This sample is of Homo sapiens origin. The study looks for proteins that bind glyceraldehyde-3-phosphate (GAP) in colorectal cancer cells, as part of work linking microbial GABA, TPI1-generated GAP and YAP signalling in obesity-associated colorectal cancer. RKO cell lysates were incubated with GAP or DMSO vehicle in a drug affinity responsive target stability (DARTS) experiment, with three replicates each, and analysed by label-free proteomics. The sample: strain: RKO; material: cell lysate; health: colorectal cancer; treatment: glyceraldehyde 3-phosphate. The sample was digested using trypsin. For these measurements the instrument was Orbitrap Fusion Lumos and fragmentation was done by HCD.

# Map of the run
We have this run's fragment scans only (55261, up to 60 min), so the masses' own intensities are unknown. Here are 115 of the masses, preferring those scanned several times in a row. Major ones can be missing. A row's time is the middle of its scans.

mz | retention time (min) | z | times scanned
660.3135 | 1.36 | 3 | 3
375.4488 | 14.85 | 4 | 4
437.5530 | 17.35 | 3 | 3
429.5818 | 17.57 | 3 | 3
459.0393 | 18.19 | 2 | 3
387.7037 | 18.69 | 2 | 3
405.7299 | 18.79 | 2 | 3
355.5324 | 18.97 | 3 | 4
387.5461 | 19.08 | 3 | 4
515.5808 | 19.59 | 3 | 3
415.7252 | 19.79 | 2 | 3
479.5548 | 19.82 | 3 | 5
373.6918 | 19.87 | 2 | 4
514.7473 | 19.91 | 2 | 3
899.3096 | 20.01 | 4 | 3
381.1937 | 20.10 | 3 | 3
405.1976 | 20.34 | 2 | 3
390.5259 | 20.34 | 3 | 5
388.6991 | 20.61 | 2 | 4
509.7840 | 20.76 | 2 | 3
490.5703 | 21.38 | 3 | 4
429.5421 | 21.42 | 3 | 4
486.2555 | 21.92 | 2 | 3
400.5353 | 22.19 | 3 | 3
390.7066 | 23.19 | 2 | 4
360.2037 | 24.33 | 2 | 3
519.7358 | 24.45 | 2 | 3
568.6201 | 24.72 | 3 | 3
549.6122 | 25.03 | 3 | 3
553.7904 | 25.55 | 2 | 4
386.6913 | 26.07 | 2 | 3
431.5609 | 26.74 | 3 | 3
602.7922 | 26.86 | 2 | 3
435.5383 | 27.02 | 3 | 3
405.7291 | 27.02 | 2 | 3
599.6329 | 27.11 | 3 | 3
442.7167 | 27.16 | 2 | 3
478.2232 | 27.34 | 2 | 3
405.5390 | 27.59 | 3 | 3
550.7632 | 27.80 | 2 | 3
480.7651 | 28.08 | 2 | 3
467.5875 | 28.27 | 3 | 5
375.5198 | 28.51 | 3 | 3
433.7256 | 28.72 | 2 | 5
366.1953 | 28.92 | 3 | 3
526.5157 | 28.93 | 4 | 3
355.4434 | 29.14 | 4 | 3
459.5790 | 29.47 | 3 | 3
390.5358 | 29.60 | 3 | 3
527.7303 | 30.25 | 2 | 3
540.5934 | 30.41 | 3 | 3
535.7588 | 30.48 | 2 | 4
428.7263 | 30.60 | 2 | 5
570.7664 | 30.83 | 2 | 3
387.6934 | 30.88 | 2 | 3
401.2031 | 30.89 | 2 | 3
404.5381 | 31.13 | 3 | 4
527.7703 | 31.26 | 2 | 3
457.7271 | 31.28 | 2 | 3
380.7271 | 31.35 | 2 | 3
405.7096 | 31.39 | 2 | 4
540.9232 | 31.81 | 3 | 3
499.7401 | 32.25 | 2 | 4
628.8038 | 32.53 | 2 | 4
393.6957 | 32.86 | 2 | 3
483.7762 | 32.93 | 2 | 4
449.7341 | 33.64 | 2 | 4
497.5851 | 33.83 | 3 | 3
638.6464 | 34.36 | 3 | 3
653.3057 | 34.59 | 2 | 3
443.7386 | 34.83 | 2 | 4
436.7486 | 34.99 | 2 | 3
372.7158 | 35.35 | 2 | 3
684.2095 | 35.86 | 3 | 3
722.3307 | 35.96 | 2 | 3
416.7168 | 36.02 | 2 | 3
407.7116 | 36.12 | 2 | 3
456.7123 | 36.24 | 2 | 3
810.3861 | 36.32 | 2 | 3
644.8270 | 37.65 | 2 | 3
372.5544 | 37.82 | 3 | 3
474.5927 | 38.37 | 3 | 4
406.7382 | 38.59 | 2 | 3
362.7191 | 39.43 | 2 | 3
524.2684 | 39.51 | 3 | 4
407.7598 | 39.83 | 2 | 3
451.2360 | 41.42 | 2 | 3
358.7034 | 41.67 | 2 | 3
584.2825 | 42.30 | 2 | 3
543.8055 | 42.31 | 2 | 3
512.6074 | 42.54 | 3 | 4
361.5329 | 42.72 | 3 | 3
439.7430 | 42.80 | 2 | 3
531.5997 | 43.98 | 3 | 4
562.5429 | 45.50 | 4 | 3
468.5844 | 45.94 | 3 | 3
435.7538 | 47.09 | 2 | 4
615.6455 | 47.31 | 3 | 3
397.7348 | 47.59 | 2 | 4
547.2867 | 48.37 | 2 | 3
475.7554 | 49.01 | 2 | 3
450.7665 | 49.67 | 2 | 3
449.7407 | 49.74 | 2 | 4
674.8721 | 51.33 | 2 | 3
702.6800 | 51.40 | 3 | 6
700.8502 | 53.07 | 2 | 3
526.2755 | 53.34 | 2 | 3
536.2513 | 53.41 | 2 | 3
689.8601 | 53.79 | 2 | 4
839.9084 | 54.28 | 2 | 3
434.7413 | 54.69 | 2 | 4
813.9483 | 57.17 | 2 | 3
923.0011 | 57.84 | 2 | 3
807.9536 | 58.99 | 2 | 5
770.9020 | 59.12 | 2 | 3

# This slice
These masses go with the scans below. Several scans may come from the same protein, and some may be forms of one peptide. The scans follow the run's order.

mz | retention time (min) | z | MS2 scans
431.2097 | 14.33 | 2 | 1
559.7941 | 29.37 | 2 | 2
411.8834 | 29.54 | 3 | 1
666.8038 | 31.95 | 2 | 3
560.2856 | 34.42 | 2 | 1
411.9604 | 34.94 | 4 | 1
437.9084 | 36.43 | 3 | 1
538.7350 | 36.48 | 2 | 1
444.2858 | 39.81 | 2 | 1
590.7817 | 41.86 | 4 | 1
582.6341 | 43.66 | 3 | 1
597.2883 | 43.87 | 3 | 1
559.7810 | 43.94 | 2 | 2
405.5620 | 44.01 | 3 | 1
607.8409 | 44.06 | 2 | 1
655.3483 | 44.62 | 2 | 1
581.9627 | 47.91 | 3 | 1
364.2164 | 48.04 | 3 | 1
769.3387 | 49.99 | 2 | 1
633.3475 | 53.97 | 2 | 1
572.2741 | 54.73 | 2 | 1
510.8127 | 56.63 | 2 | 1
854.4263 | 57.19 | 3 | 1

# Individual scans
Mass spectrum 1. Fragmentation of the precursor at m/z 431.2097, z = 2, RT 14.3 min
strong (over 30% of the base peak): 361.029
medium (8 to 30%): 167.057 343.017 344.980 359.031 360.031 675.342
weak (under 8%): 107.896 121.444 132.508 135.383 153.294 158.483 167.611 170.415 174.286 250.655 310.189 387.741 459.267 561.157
Possible sequences: unknown

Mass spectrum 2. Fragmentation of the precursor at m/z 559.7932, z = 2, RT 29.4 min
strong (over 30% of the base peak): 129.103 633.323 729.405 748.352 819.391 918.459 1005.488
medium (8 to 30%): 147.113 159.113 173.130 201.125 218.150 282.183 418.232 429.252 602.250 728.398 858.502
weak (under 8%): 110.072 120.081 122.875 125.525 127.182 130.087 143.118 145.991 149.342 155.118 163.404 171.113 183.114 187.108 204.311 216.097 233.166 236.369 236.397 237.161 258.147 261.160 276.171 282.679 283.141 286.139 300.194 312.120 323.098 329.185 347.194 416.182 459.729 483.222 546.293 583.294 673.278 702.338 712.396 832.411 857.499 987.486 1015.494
Possible sequences:
  LSVADSQAEAK [very high, 99%]
Protein: Stalled ribosome sensor GCN1 (GCN1, Q92616)
Identified fragments: y1-H2O 129.103, y1-NH3 130.087, internal-VA-CO 143.118, y1 147.113, internal-SV-CO 159.113, internal-VA 171.113, a2 173.130, b2-H2O 183.114, internal-SV 187.108, b2 201.125, internal-SQ 216.097, y2 218.150, internal-SVA 258.147, b3-H2O 282.183, internal-VAD 286.139, b3 300.194, y3-H2O 329.185, y3 347.194, internal-SQAE 416.182, y4 418.232, y9²⁺ 459.729, y5 546.293, y6 633.323, y7 748.352, y8 819.391, y9 918.459, y10-H2O 987.486, y10 1005.488

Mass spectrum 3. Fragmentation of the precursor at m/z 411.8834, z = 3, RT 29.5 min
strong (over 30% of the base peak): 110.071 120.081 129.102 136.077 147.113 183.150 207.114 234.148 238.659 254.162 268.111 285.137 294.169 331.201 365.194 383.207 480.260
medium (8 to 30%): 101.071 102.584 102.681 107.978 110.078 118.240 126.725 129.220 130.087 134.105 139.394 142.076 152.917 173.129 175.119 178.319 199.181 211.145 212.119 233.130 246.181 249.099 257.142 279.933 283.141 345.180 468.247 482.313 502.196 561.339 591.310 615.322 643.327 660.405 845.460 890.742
Possible sequences:
  RPQ[+0.9840]PYPYPSK [very high, 98%]
Protein: Thioredoxin-related transmembrane protein 1 (TMX1, Q9H3N1)
Identified fragments: y1-H2O 129.102, y1-NH3 130.087, immonium Y 136.077, y1 147.113, y2 234.148, b2 254.162, y3 331.201, b3-H2O 365.194, b3 383.207, b4 480.260, y5 591.310, b5 643.327

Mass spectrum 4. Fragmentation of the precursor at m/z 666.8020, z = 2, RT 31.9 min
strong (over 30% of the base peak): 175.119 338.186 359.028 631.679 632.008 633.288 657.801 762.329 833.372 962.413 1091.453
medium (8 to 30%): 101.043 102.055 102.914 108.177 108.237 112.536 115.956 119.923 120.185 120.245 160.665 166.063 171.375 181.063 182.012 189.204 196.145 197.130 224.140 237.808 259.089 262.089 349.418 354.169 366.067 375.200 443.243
Possible sequences:
  QLEEAEEEAQ[+0.9840]R [very high, 98%]
Protein: Myosin-9 (MYH9, P35579)
Identified fragments: immonium E 102.055, y1 175.119, b2-H2O 224.140, b3-NH3 354.169, y3 375.200, y5 633.288, parent-H2O²⁺ 657.801, y6 762.329, y7 833.372, y8 962.413, y9 1091.453

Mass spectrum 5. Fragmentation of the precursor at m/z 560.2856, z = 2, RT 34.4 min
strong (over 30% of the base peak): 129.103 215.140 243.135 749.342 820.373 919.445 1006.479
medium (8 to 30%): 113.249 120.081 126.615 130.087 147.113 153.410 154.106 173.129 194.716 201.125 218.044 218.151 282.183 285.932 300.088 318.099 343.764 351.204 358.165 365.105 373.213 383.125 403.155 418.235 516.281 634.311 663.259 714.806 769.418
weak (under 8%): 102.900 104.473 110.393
Relative to scan 2, this peptide measures about 0.98 Da heavier. The peaks in common include scan 2's b2, y1, y2 and y4. Shifted by that mass: that scan's y6 to 634.311, y7 to 749.342, y8 to 820.373, y9 to 919.445, y10 to 1006.479.
Possible sequences:
  LSVADSQ[+0.9840]AEAK [very high, 98%]
Protein: Stalled ribosome sensor GCN1 (GCN1, Q92616)
Identified fragments: y1-H2O 129.103, y1-NH3 130.087, y1 147.113, a2 173.129, b2 201.125, y2 218.151, b3-H2O 282.183, y4 418.235, y6 634.311, y7 749.342, y8 820.373, y9 919.445, y10 1006.479

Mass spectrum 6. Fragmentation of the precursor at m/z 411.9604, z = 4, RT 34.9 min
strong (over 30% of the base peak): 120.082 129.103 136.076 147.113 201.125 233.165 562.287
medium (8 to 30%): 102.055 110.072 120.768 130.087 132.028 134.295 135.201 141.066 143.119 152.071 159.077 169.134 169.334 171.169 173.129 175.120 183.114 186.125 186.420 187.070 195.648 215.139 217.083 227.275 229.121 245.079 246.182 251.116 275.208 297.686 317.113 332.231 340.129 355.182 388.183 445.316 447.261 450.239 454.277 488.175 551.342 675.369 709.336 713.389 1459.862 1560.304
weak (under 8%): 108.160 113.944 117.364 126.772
Possible sequences: unidentified

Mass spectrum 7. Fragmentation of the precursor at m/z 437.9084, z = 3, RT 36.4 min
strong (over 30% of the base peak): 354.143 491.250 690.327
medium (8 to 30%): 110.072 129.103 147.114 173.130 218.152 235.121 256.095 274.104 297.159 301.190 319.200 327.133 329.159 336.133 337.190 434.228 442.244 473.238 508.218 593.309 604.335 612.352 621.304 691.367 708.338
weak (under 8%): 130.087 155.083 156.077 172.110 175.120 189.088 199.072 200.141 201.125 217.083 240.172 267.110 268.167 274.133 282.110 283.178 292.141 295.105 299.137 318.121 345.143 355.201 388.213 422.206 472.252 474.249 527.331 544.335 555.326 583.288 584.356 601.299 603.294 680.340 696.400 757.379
Possible sequences:
  RGDIIGVQ[+0.9840]GNPGK [moderate, 75%]
  RGDIIGVQGN[+0.9840]PGK [very low, 25%]
Positional isomers that this scan does not fully resolve.
Protein: Lysine--tRNA ligase (KARS1, Q15046)
Identified fragments (best match): y1-H2O 129.103, y1-NH3 130.087, y1 147.114, b3-H2O²⁺ 156.077, y3-H2O 283.178, y3 301.190, b3 329.159, b4 442.244, y5 472.252, a5 527.331, b5 555.326, a6 584.356, y6 601.299, b6 612.352, y8 757.379

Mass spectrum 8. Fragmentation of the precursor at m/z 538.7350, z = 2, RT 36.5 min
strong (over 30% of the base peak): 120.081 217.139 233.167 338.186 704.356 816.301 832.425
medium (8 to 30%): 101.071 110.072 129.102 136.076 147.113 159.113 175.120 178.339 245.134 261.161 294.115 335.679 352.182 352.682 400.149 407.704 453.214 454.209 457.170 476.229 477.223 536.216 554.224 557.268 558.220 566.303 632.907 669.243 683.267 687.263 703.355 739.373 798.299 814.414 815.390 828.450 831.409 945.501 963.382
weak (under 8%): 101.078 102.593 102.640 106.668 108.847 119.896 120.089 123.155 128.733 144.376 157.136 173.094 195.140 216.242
Possible sequences:
  LFEETGHED [very high, 99%]
Protein: Prolyl endopeptidase-like (PREPL, Q4J6C6)
Identified fragments: immonium H 110.072, immonium F 120.081, a2 233.167, b2 261.161, y3 400.149, y4 457.170, y5 558.220, y6 687.263, y7-H2O 798.299, y7 816.301, y8 963.382

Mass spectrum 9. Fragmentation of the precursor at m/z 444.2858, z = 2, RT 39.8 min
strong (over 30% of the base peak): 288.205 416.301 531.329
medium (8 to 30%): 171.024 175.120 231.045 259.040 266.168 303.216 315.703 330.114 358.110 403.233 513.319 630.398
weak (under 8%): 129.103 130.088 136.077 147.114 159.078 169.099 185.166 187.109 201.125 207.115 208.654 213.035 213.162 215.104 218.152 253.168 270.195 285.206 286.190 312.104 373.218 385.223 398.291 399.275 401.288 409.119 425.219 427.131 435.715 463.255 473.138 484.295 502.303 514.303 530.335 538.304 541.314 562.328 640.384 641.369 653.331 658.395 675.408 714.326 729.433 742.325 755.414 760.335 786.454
Possible sequences:
  RISRSIR [low, 55%]
  VLLVSQTK [very low, 10%]
Another sequence also explains some of the peaks.
Protein: Secreted frizzled-related protein 2 (SFRP2, Q96HF1), if the peptide is right
Identified fragments (best match): y1 175.120, b2-NH3 253.168, y4²⁺ 266.168, b2 270.195, y2 288.205, b4 513.319, y4-NH3 514.303, y4 531.329

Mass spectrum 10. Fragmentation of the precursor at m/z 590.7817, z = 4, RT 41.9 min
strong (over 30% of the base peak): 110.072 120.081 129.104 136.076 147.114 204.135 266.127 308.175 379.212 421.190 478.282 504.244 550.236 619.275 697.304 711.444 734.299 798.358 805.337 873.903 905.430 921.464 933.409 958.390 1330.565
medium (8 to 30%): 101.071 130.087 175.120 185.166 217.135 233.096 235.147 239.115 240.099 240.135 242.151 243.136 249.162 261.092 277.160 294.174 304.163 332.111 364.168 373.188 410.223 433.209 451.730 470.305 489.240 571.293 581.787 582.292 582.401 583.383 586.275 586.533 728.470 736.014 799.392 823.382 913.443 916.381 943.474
Possible sequences:
  HQLVHTGEKPFQC[+57.0215]TFEGC[+57.0215]GK [very high, 99%]
Protein: Transcriptional repressor protein YY1 (YY1, P25490) (or a close relative)
Identified fragments: immonium Q 101.071, immonium H 110.072, immonium F 120.081, y1-H2O 129.104, y1-NH3 130.087, y1 147.114, y2 204.135, b2 266.127, b5²⁺ 308.175, y3 364.168, internal-PFQ 373.188, b3 379.212, y4 421.190, b8²⁺ 451.730, b4 478.282, y5 550.236, parent-H2O⁴⁺ 586.275, parent-NH3⁴⁺ 586.533, y6 697.304, y7 798.358, y16-NH3²⁺ 933.409, y8 958.390, y11 1330.565

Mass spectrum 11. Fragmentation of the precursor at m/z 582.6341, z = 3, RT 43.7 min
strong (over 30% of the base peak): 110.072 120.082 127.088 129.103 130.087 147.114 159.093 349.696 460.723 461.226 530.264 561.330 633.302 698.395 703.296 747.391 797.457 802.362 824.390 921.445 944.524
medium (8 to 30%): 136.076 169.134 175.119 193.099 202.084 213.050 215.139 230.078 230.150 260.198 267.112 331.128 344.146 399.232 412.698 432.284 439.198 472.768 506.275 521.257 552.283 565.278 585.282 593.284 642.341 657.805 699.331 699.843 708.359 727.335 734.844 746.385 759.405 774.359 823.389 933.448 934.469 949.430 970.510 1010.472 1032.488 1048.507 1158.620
Possible sequences:
  NDTKEDVFVHQ[+0.9840]TAIK [very high, 99%]
Protein: Y-box-binding protein 1 (YBX1, P67809) (or a close relative)
Identified fragments: immonium H 110.072, immonium F 120.082, y1-H2O 129.103, y1-NH3 130.087, y1 147.114, a2 202.084, b2-NH3 213.050, b2 230.078, internal-TK 230.150, y2 260.198, internal-HQ[+0.9840] 267.112, b3 331.128, internal-EDV 344.146, y6²⁺ 349.696, y7²⁺ 399.232, y4 432.284, internal-HQ[+0.9840]TA 439.198, y8²⁺ 472.768, y13³⁺ 506.275, y5 561.330, b10²⁺ 593.284, b11²⁺ 657.805, y6 698.395, b12-H2O²⁺ 699.331, b6 703.296, b13-H2O²⁺ 734.844, y7 797.457, b7 802.362, y8 944.524, b8 949.430, b9 1048.507, y10 1158.620

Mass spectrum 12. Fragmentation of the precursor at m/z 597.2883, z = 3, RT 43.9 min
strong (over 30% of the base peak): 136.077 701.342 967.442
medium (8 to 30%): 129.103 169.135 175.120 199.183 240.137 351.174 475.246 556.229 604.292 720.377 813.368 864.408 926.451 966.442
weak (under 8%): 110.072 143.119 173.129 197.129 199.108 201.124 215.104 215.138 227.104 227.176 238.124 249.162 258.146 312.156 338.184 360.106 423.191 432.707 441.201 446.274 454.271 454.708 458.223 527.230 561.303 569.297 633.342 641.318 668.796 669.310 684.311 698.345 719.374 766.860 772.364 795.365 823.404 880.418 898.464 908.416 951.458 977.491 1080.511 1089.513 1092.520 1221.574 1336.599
Possible sequences:
  KEPVDEDLYPEHYR [very high, 99%]
Protein: DNA (cytosine-5)-methyltransferase 1 (DNMT1, P26358)
Identified fragments: immonium H 110.072, immonium Y 136.077, internal-PV-CO 169.135, y1 175.120, internal-PV 197.129, internal-EP-CO 199.108, internal-VD 215.104, internal-EP 227.104, y3²⁺ 238.124, b2-H2O 240.137, b2 258.146, internal-PVD 312.156, y2 338.184, y5²⁺ 351.174, internal-DED 360.106, y6²⁺ 432.707, internal-EPVD 441.201, b4 454.271, y3-NH3 458.223, y3 475.246, internal-YPEH 527.230, internal-PVDED 556.229, b5 569.297, y4 604.292, y10²⁺ 668.796, internal-PVDEDL 669.310, y5-NH3 684.311, b6 698.345, y5 701.342, y12²⁺ 766.860, b7-H2O 795.365, b7 813.368, y6 864.408, a8 898.464, b8 926.451, y7 977.491, b9 1089.513, y8 1092.520, y9 1221.574, y10 1336.599

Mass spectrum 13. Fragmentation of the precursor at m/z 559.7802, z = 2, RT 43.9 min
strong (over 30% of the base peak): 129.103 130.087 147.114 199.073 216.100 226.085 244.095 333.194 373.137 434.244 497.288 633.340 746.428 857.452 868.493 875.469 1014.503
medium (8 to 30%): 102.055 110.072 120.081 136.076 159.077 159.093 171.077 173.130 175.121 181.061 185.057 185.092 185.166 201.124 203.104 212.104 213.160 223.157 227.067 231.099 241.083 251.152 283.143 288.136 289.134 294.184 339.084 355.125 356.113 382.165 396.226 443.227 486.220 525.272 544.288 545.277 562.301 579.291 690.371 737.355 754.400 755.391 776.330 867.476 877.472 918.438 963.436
Possible sequences:
  NEELAQTWK [very high, 99%]
Protein: Nuclear protein localization protein 4 homolog (NPLOC4, Q8TAT6)
Identified fragments: immonium E 102.055, y1-H2O 129.103, y1-NH3 130.087, y1 147.114, immonium W 159.093, a2 216.100, b2-H2O 226.085, b2-NH3 227.067, b2 244.095, internal-TW 288.136, y2 333.194, b3-H2O 355.125, b3-NH3 356.113, b3 373.137, y3 434.244, b4 486.220, y4-H2O 544.288, y4-NH3 545.277, y4 562.301, y5 633.340, y6 746.428, y7-H2O 857.452, y7 875.469

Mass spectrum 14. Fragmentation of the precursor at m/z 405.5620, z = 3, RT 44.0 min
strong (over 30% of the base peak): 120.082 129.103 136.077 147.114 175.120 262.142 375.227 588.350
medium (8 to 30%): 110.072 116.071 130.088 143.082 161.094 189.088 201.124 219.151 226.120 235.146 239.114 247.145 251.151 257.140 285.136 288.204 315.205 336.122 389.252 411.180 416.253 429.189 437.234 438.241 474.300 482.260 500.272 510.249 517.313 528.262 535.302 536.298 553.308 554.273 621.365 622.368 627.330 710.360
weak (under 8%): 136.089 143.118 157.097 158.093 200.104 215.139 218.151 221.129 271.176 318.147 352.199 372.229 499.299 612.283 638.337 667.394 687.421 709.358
Possible sequences:
  HFGSVVAQTIR [very high, 99%]
Protein: FAS-associated factor 1 (FAF1, Q9UNN5)
Identified fragments: immonium H 110.072, immonium F 120.082, y1-NH3 158.093, y1 175.120, a2 257.140, y2-NH3 271.176, b2 285.136, y2 288.204, y3-NH3 372.229, y3 389.252, b4-H2O 411.180, b4 429.189, y4-H2O 499.299, b5-H2O 510.249, y4 517.313, b5 528.262, y5 588.350, b6 627.330, y6 687.421

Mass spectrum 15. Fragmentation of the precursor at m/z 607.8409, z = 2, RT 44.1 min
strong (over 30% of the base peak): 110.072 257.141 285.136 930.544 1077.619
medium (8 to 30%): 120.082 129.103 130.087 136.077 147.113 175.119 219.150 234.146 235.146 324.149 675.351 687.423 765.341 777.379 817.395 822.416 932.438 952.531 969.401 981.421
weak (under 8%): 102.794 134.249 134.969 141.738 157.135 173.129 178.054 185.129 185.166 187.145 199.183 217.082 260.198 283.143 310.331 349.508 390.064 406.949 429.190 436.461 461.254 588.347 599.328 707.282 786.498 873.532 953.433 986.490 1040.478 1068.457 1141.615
Same neutral mass as scan 14, at another charge and at about the same time. Recurring here: scan 14's b2, b4, y1, y5 and y6.
Possible sequences:
  HFGSVVAQTIR [very high, 99%]
Protein: FAS-associated factor 1 (FAF1, Q9UNN5)
Identified fragments: immonium H 110.072, immonium F 120.082, y1 175.119, a2 257.141, b2 285.136, b3-H2O 324.149, b4 429.190, y5 588.347, parent-NH3²⁺ 599.328, y6 687.423, y7 786.498, y8 873.532, y9 930.544, y10 1077.619

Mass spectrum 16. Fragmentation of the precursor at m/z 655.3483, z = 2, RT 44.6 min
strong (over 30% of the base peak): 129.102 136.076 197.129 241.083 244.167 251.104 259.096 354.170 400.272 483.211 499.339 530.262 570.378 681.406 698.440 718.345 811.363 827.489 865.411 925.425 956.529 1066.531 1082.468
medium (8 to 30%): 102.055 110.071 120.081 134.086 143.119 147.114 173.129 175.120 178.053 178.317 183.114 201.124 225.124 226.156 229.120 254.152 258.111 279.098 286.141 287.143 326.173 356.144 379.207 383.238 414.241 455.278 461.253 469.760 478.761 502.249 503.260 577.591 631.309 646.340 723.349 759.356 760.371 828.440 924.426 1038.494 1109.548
Possible sequences:
  [-17.0265]-QLEEEQAVRPK [very high, 99%]
Protein: G2/mitotic-specific cyclin-B1 (CCNB1, P14635)
Identified fragments: immonium E 102.055, y1-H2O 129.102, y1 147.114, a2 197.129, b2 225.124, y2-H2O 226.156, internal-EE-H2O 241.083, y2 244.167, internal-EQ 258.111, internal-EE 259.096, a3 326.173, b3 354.170, y3-NH3 383.238, y3 400.272, y7²⁺ 414.241, internal-QAVR 455.278, y8-H2O²⁺ 469.760, y8²⁺ 478.761, b4 483.211, y4 499.339, y5 570.378, parent-H2O²⁺ 646.340, y6-NH3 681.406, y6 698.440, b7 811.363, y7 827.489, y8 956.529, b9 1066.531
Probable co-eluting peptide: LDGC[+57.0215]FSTPEER/2 at m/z 655.79, with y1 175.120, b2 229.120, b3 286.141, y4 530.262, y5 631.309, y6 718.345, y7 865.411, y9 1082.468

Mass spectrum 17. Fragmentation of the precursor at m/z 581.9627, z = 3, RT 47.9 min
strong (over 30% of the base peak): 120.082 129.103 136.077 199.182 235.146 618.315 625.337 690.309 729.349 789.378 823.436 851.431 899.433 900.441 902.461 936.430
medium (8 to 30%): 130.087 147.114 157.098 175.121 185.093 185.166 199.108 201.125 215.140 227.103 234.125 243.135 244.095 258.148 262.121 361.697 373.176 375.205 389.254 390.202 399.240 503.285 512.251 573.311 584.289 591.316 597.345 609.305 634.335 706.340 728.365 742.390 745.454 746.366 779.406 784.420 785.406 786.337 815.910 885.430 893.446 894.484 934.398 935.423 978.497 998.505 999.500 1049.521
Possible sequences:
  IERPEPEFQDLNEK [very high, 99%]
Protein: Programmed cell death protein 10 (PDCD10, Q9BUL8)
Identified fragments: immonium F 120.082, y1-H2O 129.103, y1-NH3 130.087, y1 147.114, a2 215.140, b2 243.135, y2-H2O 258.148, b6²⁺ 361.697, y3-NH3 373.176, y3 390.202, b3 399.240, y4 503.285, internal-ERPE 512.251, a5 597.345, y5 618.315, b5 625.337, y6-H2O 728.365, y6-NH3 729.349, y6 746.366, a7 823.436, b7 851.431, y7 893.446, b8 998.505, b8+i 999.500

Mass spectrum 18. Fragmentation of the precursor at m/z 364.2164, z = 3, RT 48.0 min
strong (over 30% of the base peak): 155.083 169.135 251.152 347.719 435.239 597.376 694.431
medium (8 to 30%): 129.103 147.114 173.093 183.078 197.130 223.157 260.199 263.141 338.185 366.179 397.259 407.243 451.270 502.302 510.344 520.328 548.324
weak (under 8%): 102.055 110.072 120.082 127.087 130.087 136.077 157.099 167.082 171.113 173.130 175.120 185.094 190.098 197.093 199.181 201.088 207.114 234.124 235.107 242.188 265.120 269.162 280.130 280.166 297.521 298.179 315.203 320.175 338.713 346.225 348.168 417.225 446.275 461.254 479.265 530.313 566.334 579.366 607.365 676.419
Possible sequences:
  EAPVPSLHLK [very high, 99%]
Protein: Adipose-secreted signaling protein (ADISSP, Q9GZN8)
Identified fragments: a1 102.055, immonium H 110.072, y1-H2O 129.103, y1-NH3 130.087, y1 147.114, a2 173.093, b2-H2O 183.078, b2 201.088, y2-H2O 242.188, y2 260.199, b3-H2O 280.130, internal-PSL-H2O 280.166, y8³⁺ 297.521, internal-PSL 298.179, internal-SLH-H2O 320.175, internal-SLH 338.185, y6-H2O²⁺ 338.713, y6²⁺ 347.719, y3 397.259, internal-PSLH 435.239, internal-SLHL 451.270, y4 510.344, internal-PSLHL 548.324, y5-H2O 579.366, y5 597.376, y6-H2O 676.419, y6 694.431

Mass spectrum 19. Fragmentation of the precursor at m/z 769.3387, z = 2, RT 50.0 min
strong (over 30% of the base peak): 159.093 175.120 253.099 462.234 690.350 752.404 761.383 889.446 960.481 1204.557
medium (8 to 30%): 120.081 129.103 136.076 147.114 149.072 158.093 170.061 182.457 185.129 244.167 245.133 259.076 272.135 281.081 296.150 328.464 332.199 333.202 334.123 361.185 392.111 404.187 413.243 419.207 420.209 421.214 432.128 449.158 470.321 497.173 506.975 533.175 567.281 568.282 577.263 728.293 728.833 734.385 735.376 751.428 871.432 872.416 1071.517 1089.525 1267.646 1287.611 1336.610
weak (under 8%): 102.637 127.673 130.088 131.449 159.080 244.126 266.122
Possible sequences:
  WM[+15.9949]DEAQALDTADR [very high, 99%]
Protein: N-alpha-acetyltransferase 15, NatA auxiliary subunit (NAA15, Q9BXJ9)
Identified fragments: y1-NH3 158.093, immonium W 159.093, y1 175.120, internal-AL 185.129, y2-H2O 272.135, b2 334.123, y3 361.185, y4 462.234, y5 577.263, y6 690.350, y7 761.383, y8-H2O 871.432, y8-NH3 872.416, y8 889.446, y9 960.481, y10-H2O 1071.517, y10 1089.525, y11 1204.557

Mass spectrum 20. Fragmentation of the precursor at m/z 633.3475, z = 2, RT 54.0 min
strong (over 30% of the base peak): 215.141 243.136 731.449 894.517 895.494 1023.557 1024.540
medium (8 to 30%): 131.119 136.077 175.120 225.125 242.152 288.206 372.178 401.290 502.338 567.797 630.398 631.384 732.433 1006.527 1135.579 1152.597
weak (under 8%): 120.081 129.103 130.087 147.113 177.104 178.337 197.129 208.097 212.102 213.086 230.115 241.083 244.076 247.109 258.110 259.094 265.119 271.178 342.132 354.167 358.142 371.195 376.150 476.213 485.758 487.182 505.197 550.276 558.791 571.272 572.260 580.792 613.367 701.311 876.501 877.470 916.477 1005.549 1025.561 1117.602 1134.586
Possible sequences:
  LQ[+0.9840]EYTQTILR [high, 90%]
Protein: Calretinin (CALB2, P22676)
Identified fragments: immonium Y 136.077, y1 175.120, internal-TQ-H2O 212.102, a2 215.141, b2-H2O 225.125, internal-TQ 230.115, internal-Q[+0.9840]E-H2O 241.083, b2 243.136, internal-YT-H2O 247.109, internal-Q[+0.9840]E 259.094, internal-YT 265.119, y2-NH3 271.178, y2 288.206, b3-H2O 354.167, b3 372.178, y3 401.290, y4 502.338, y9-H2O²⁺ 567.797, y5-NH3 613.367, y5 630.398, y6 731.449, y7-H2O 876.501, y7 894.517, y8-H2O 1005.549, y8-NH3 1006.527, y8 1023.557, y9-H2O 1134.586, y9-NH3 1135.579, y9 1152.597

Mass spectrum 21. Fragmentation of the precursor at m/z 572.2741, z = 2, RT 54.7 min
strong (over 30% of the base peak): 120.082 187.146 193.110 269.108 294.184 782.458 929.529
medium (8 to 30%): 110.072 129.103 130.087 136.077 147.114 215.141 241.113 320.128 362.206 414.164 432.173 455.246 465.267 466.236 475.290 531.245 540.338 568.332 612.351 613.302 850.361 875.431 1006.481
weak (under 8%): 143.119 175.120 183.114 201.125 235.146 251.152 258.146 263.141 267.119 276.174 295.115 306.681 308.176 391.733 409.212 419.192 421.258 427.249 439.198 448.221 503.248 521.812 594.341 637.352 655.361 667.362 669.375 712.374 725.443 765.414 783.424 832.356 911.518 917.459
Possible sequences:
  HMYVFGDFK [very high, 99%]
Protein: Endoplasmic reticulum resident protein 44 (ERP44, Q9BS26)
Identified fragments: immonium H 110.072, immonium F 120.082, y1-H2O 129.103, y1-NH3 130.087, immonium Y 136.077, y1 147.114, a2 241.113, b2 269.108, y2-H2O 276.174, y2 294.184, internal-FGD 320.128, y3 409.212, b3-H2O 414.164, b3 432.173, y4-H2O 448.221, y4 466.236, a4 503.248, b4 531.245, y5 613.302, y6 712.374, b7-H2O 832.356, b7 850.361, y7 875.431, y8 1006.481

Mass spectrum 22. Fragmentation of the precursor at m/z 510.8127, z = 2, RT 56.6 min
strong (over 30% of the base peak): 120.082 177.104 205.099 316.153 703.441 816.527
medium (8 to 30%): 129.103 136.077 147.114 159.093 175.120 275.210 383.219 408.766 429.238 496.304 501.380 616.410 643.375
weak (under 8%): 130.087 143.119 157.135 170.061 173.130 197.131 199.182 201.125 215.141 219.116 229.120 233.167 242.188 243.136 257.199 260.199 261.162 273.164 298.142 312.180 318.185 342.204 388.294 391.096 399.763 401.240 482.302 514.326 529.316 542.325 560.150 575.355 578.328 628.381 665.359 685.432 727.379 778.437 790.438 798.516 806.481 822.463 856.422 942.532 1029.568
Possible sequences:
  GFLSDLLKK [very high, 99%]
Protein: Calretinin (CALB2, P22676)
Identified fragments: immonium F 120.082, y1-H2O 129.103, y1-NH3 130.087, y1 147.114, internal-LS-CO 173.130, a2 177.104, internal-LS 201.125, b2 205.099, internal-DL 229.120, internal-FL-CO 233.167, internal-LK 242.188, y2-H2O 257.199, internal-FL 261.162, y2 275.210, internal-LSD-H2O 298.142, internal-LSD 316.153, b3 318.185, internal-DLL 342.204, y3 388.294, y7-H2O²⁺ 399.763, y7²⁺ 408.766, internal-LSDL 429.238, y8²⁺ 482.302, y4 501.380, y5 616.410, y6-H2O 685.432, y6 703.441, y7-H2O 798.516, y7 816.527

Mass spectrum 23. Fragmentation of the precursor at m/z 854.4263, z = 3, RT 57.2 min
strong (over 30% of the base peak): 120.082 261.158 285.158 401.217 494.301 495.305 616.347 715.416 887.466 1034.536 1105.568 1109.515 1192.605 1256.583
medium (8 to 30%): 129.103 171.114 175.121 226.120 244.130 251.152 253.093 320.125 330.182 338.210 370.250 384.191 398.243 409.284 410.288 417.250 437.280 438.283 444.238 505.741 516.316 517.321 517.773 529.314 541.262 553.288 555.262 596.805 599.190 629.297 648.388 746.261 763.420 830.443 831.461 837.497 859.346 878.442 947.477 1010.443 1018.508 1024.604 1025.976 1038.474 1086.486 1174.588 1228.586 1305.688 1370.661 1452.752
Possible sequences:
  VANILHDDC[+57.0215]AFLSAFGDVSKPER [very high, 99%]
Protein: Endoplasmic reticulum resident protein 44 (ERP44, Q9BS26)
Identified fragments: immonium F 120.082, b2 171.114, y1 175.121, internal-LH 251.152, internal-HD 253.093, b3 285.158, internal-FGD 320.125, a4 370.250, y3-NH3 384.191, b4 398.243, y3 401.217, y8²⁺ 444.238, b5-NH3 494.301, y9²⁺ 517.773, y4 529.314, y10²⁺ 553.288, b10²⁺ 555.262, y11²⁺ 596.805, y5 616.347, b6 648.388, y6 715.416, b7 763.420, y7 830.443, b8 878.442, y8 887.466, y18²⁺ 1025.976, y9 1034.536, b9 1038.474, y10 1105.568, b10 1109.515, y11-H2O 1174.588, y11 1192.605, a11 1228.586, b11 1256.583, y12 1305.688, y13 1452.752

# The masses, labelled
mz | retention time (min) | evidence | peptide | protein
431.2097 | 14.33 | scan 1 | unknown | -
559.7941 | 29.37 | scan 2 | LSVADSQAEAK | GCN1
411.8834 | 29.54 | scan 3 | RPQ[+0.9840]PYPYPSK | TMX1
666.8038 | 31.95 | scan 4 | QLEEAEEEAQ[+0.9840]R | MYH9
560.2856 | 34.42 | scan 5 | LSVADSQ[+0.9840]AEAK | GCN1
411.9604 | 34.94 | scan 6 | unknown | -
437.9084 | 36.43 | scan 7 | RGDIIGVQ[+0.9840]GNPGK (site uncertain) | KARS1
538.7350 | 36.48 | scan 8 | LFEETGHED | PREPL
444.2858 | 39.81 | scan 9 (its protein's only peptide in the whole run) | RISRSIR (uncertain) | SFRP2, if the peptide is right (rests on one peptide)
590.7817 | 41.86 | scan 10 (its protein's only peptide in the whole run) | HQLVHTGEKPFQC[+57.0215]TFEGC[+57.0215]GK | YY1 (or a close relative) (rests on one peptide)
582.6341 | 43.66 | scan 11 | NDTKEDVFVHQ[+0.9840]TAIK | YBX1 (or a close relative)
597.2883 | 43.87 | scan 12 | KEPVDEDLYPEHYR | DNMT1
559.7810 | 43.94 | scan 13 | NEELAQTWK | NPLOC4
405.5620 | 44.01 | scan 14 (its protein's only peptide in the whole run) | HFGSVVAQTIR | FAF1 (rests on one peptide)
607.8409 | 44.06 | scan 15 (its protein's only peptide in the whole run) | HFGSVVAQTIR | FAF1 (rests on one peptide)
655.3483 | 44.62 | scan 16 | [-17.0265]-QLEEEQAVRPK | CCNB1
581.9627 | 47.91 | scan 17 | IERPEPEFQDLNEK | PDCD10
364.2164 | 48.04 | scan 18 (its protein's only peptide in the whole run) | EAPVPSLHLK | ADISSP (rests on one peptide)
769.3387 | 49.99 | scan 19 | WM[+15.9949]DEAQALDTADR | NAA15
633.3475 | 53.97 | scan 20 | LQ[+0.9840]EYTQTILR | CALB2
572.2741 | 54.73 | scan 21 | HMYVFGDFK | ERP44
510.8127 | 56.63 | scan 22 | GFLSDLLKK | CALB2
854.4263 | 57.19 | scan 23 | VANILHDDC[+57.0215]AFLSAFGDVSKPER | ERP44

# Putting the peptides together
- Scans 20 and 22: 2 peptides of Calretinin (CALB2, P22676). These scans cover residues 134-142 and 152-161 of its 271 residues.
- Scans 21 and 23: 2 peptides of Endoplasmic reticulum resident protein 44 (ERP44, Q9BS26). These scans cover residues 181-203 and 328-336 of its 406 residues.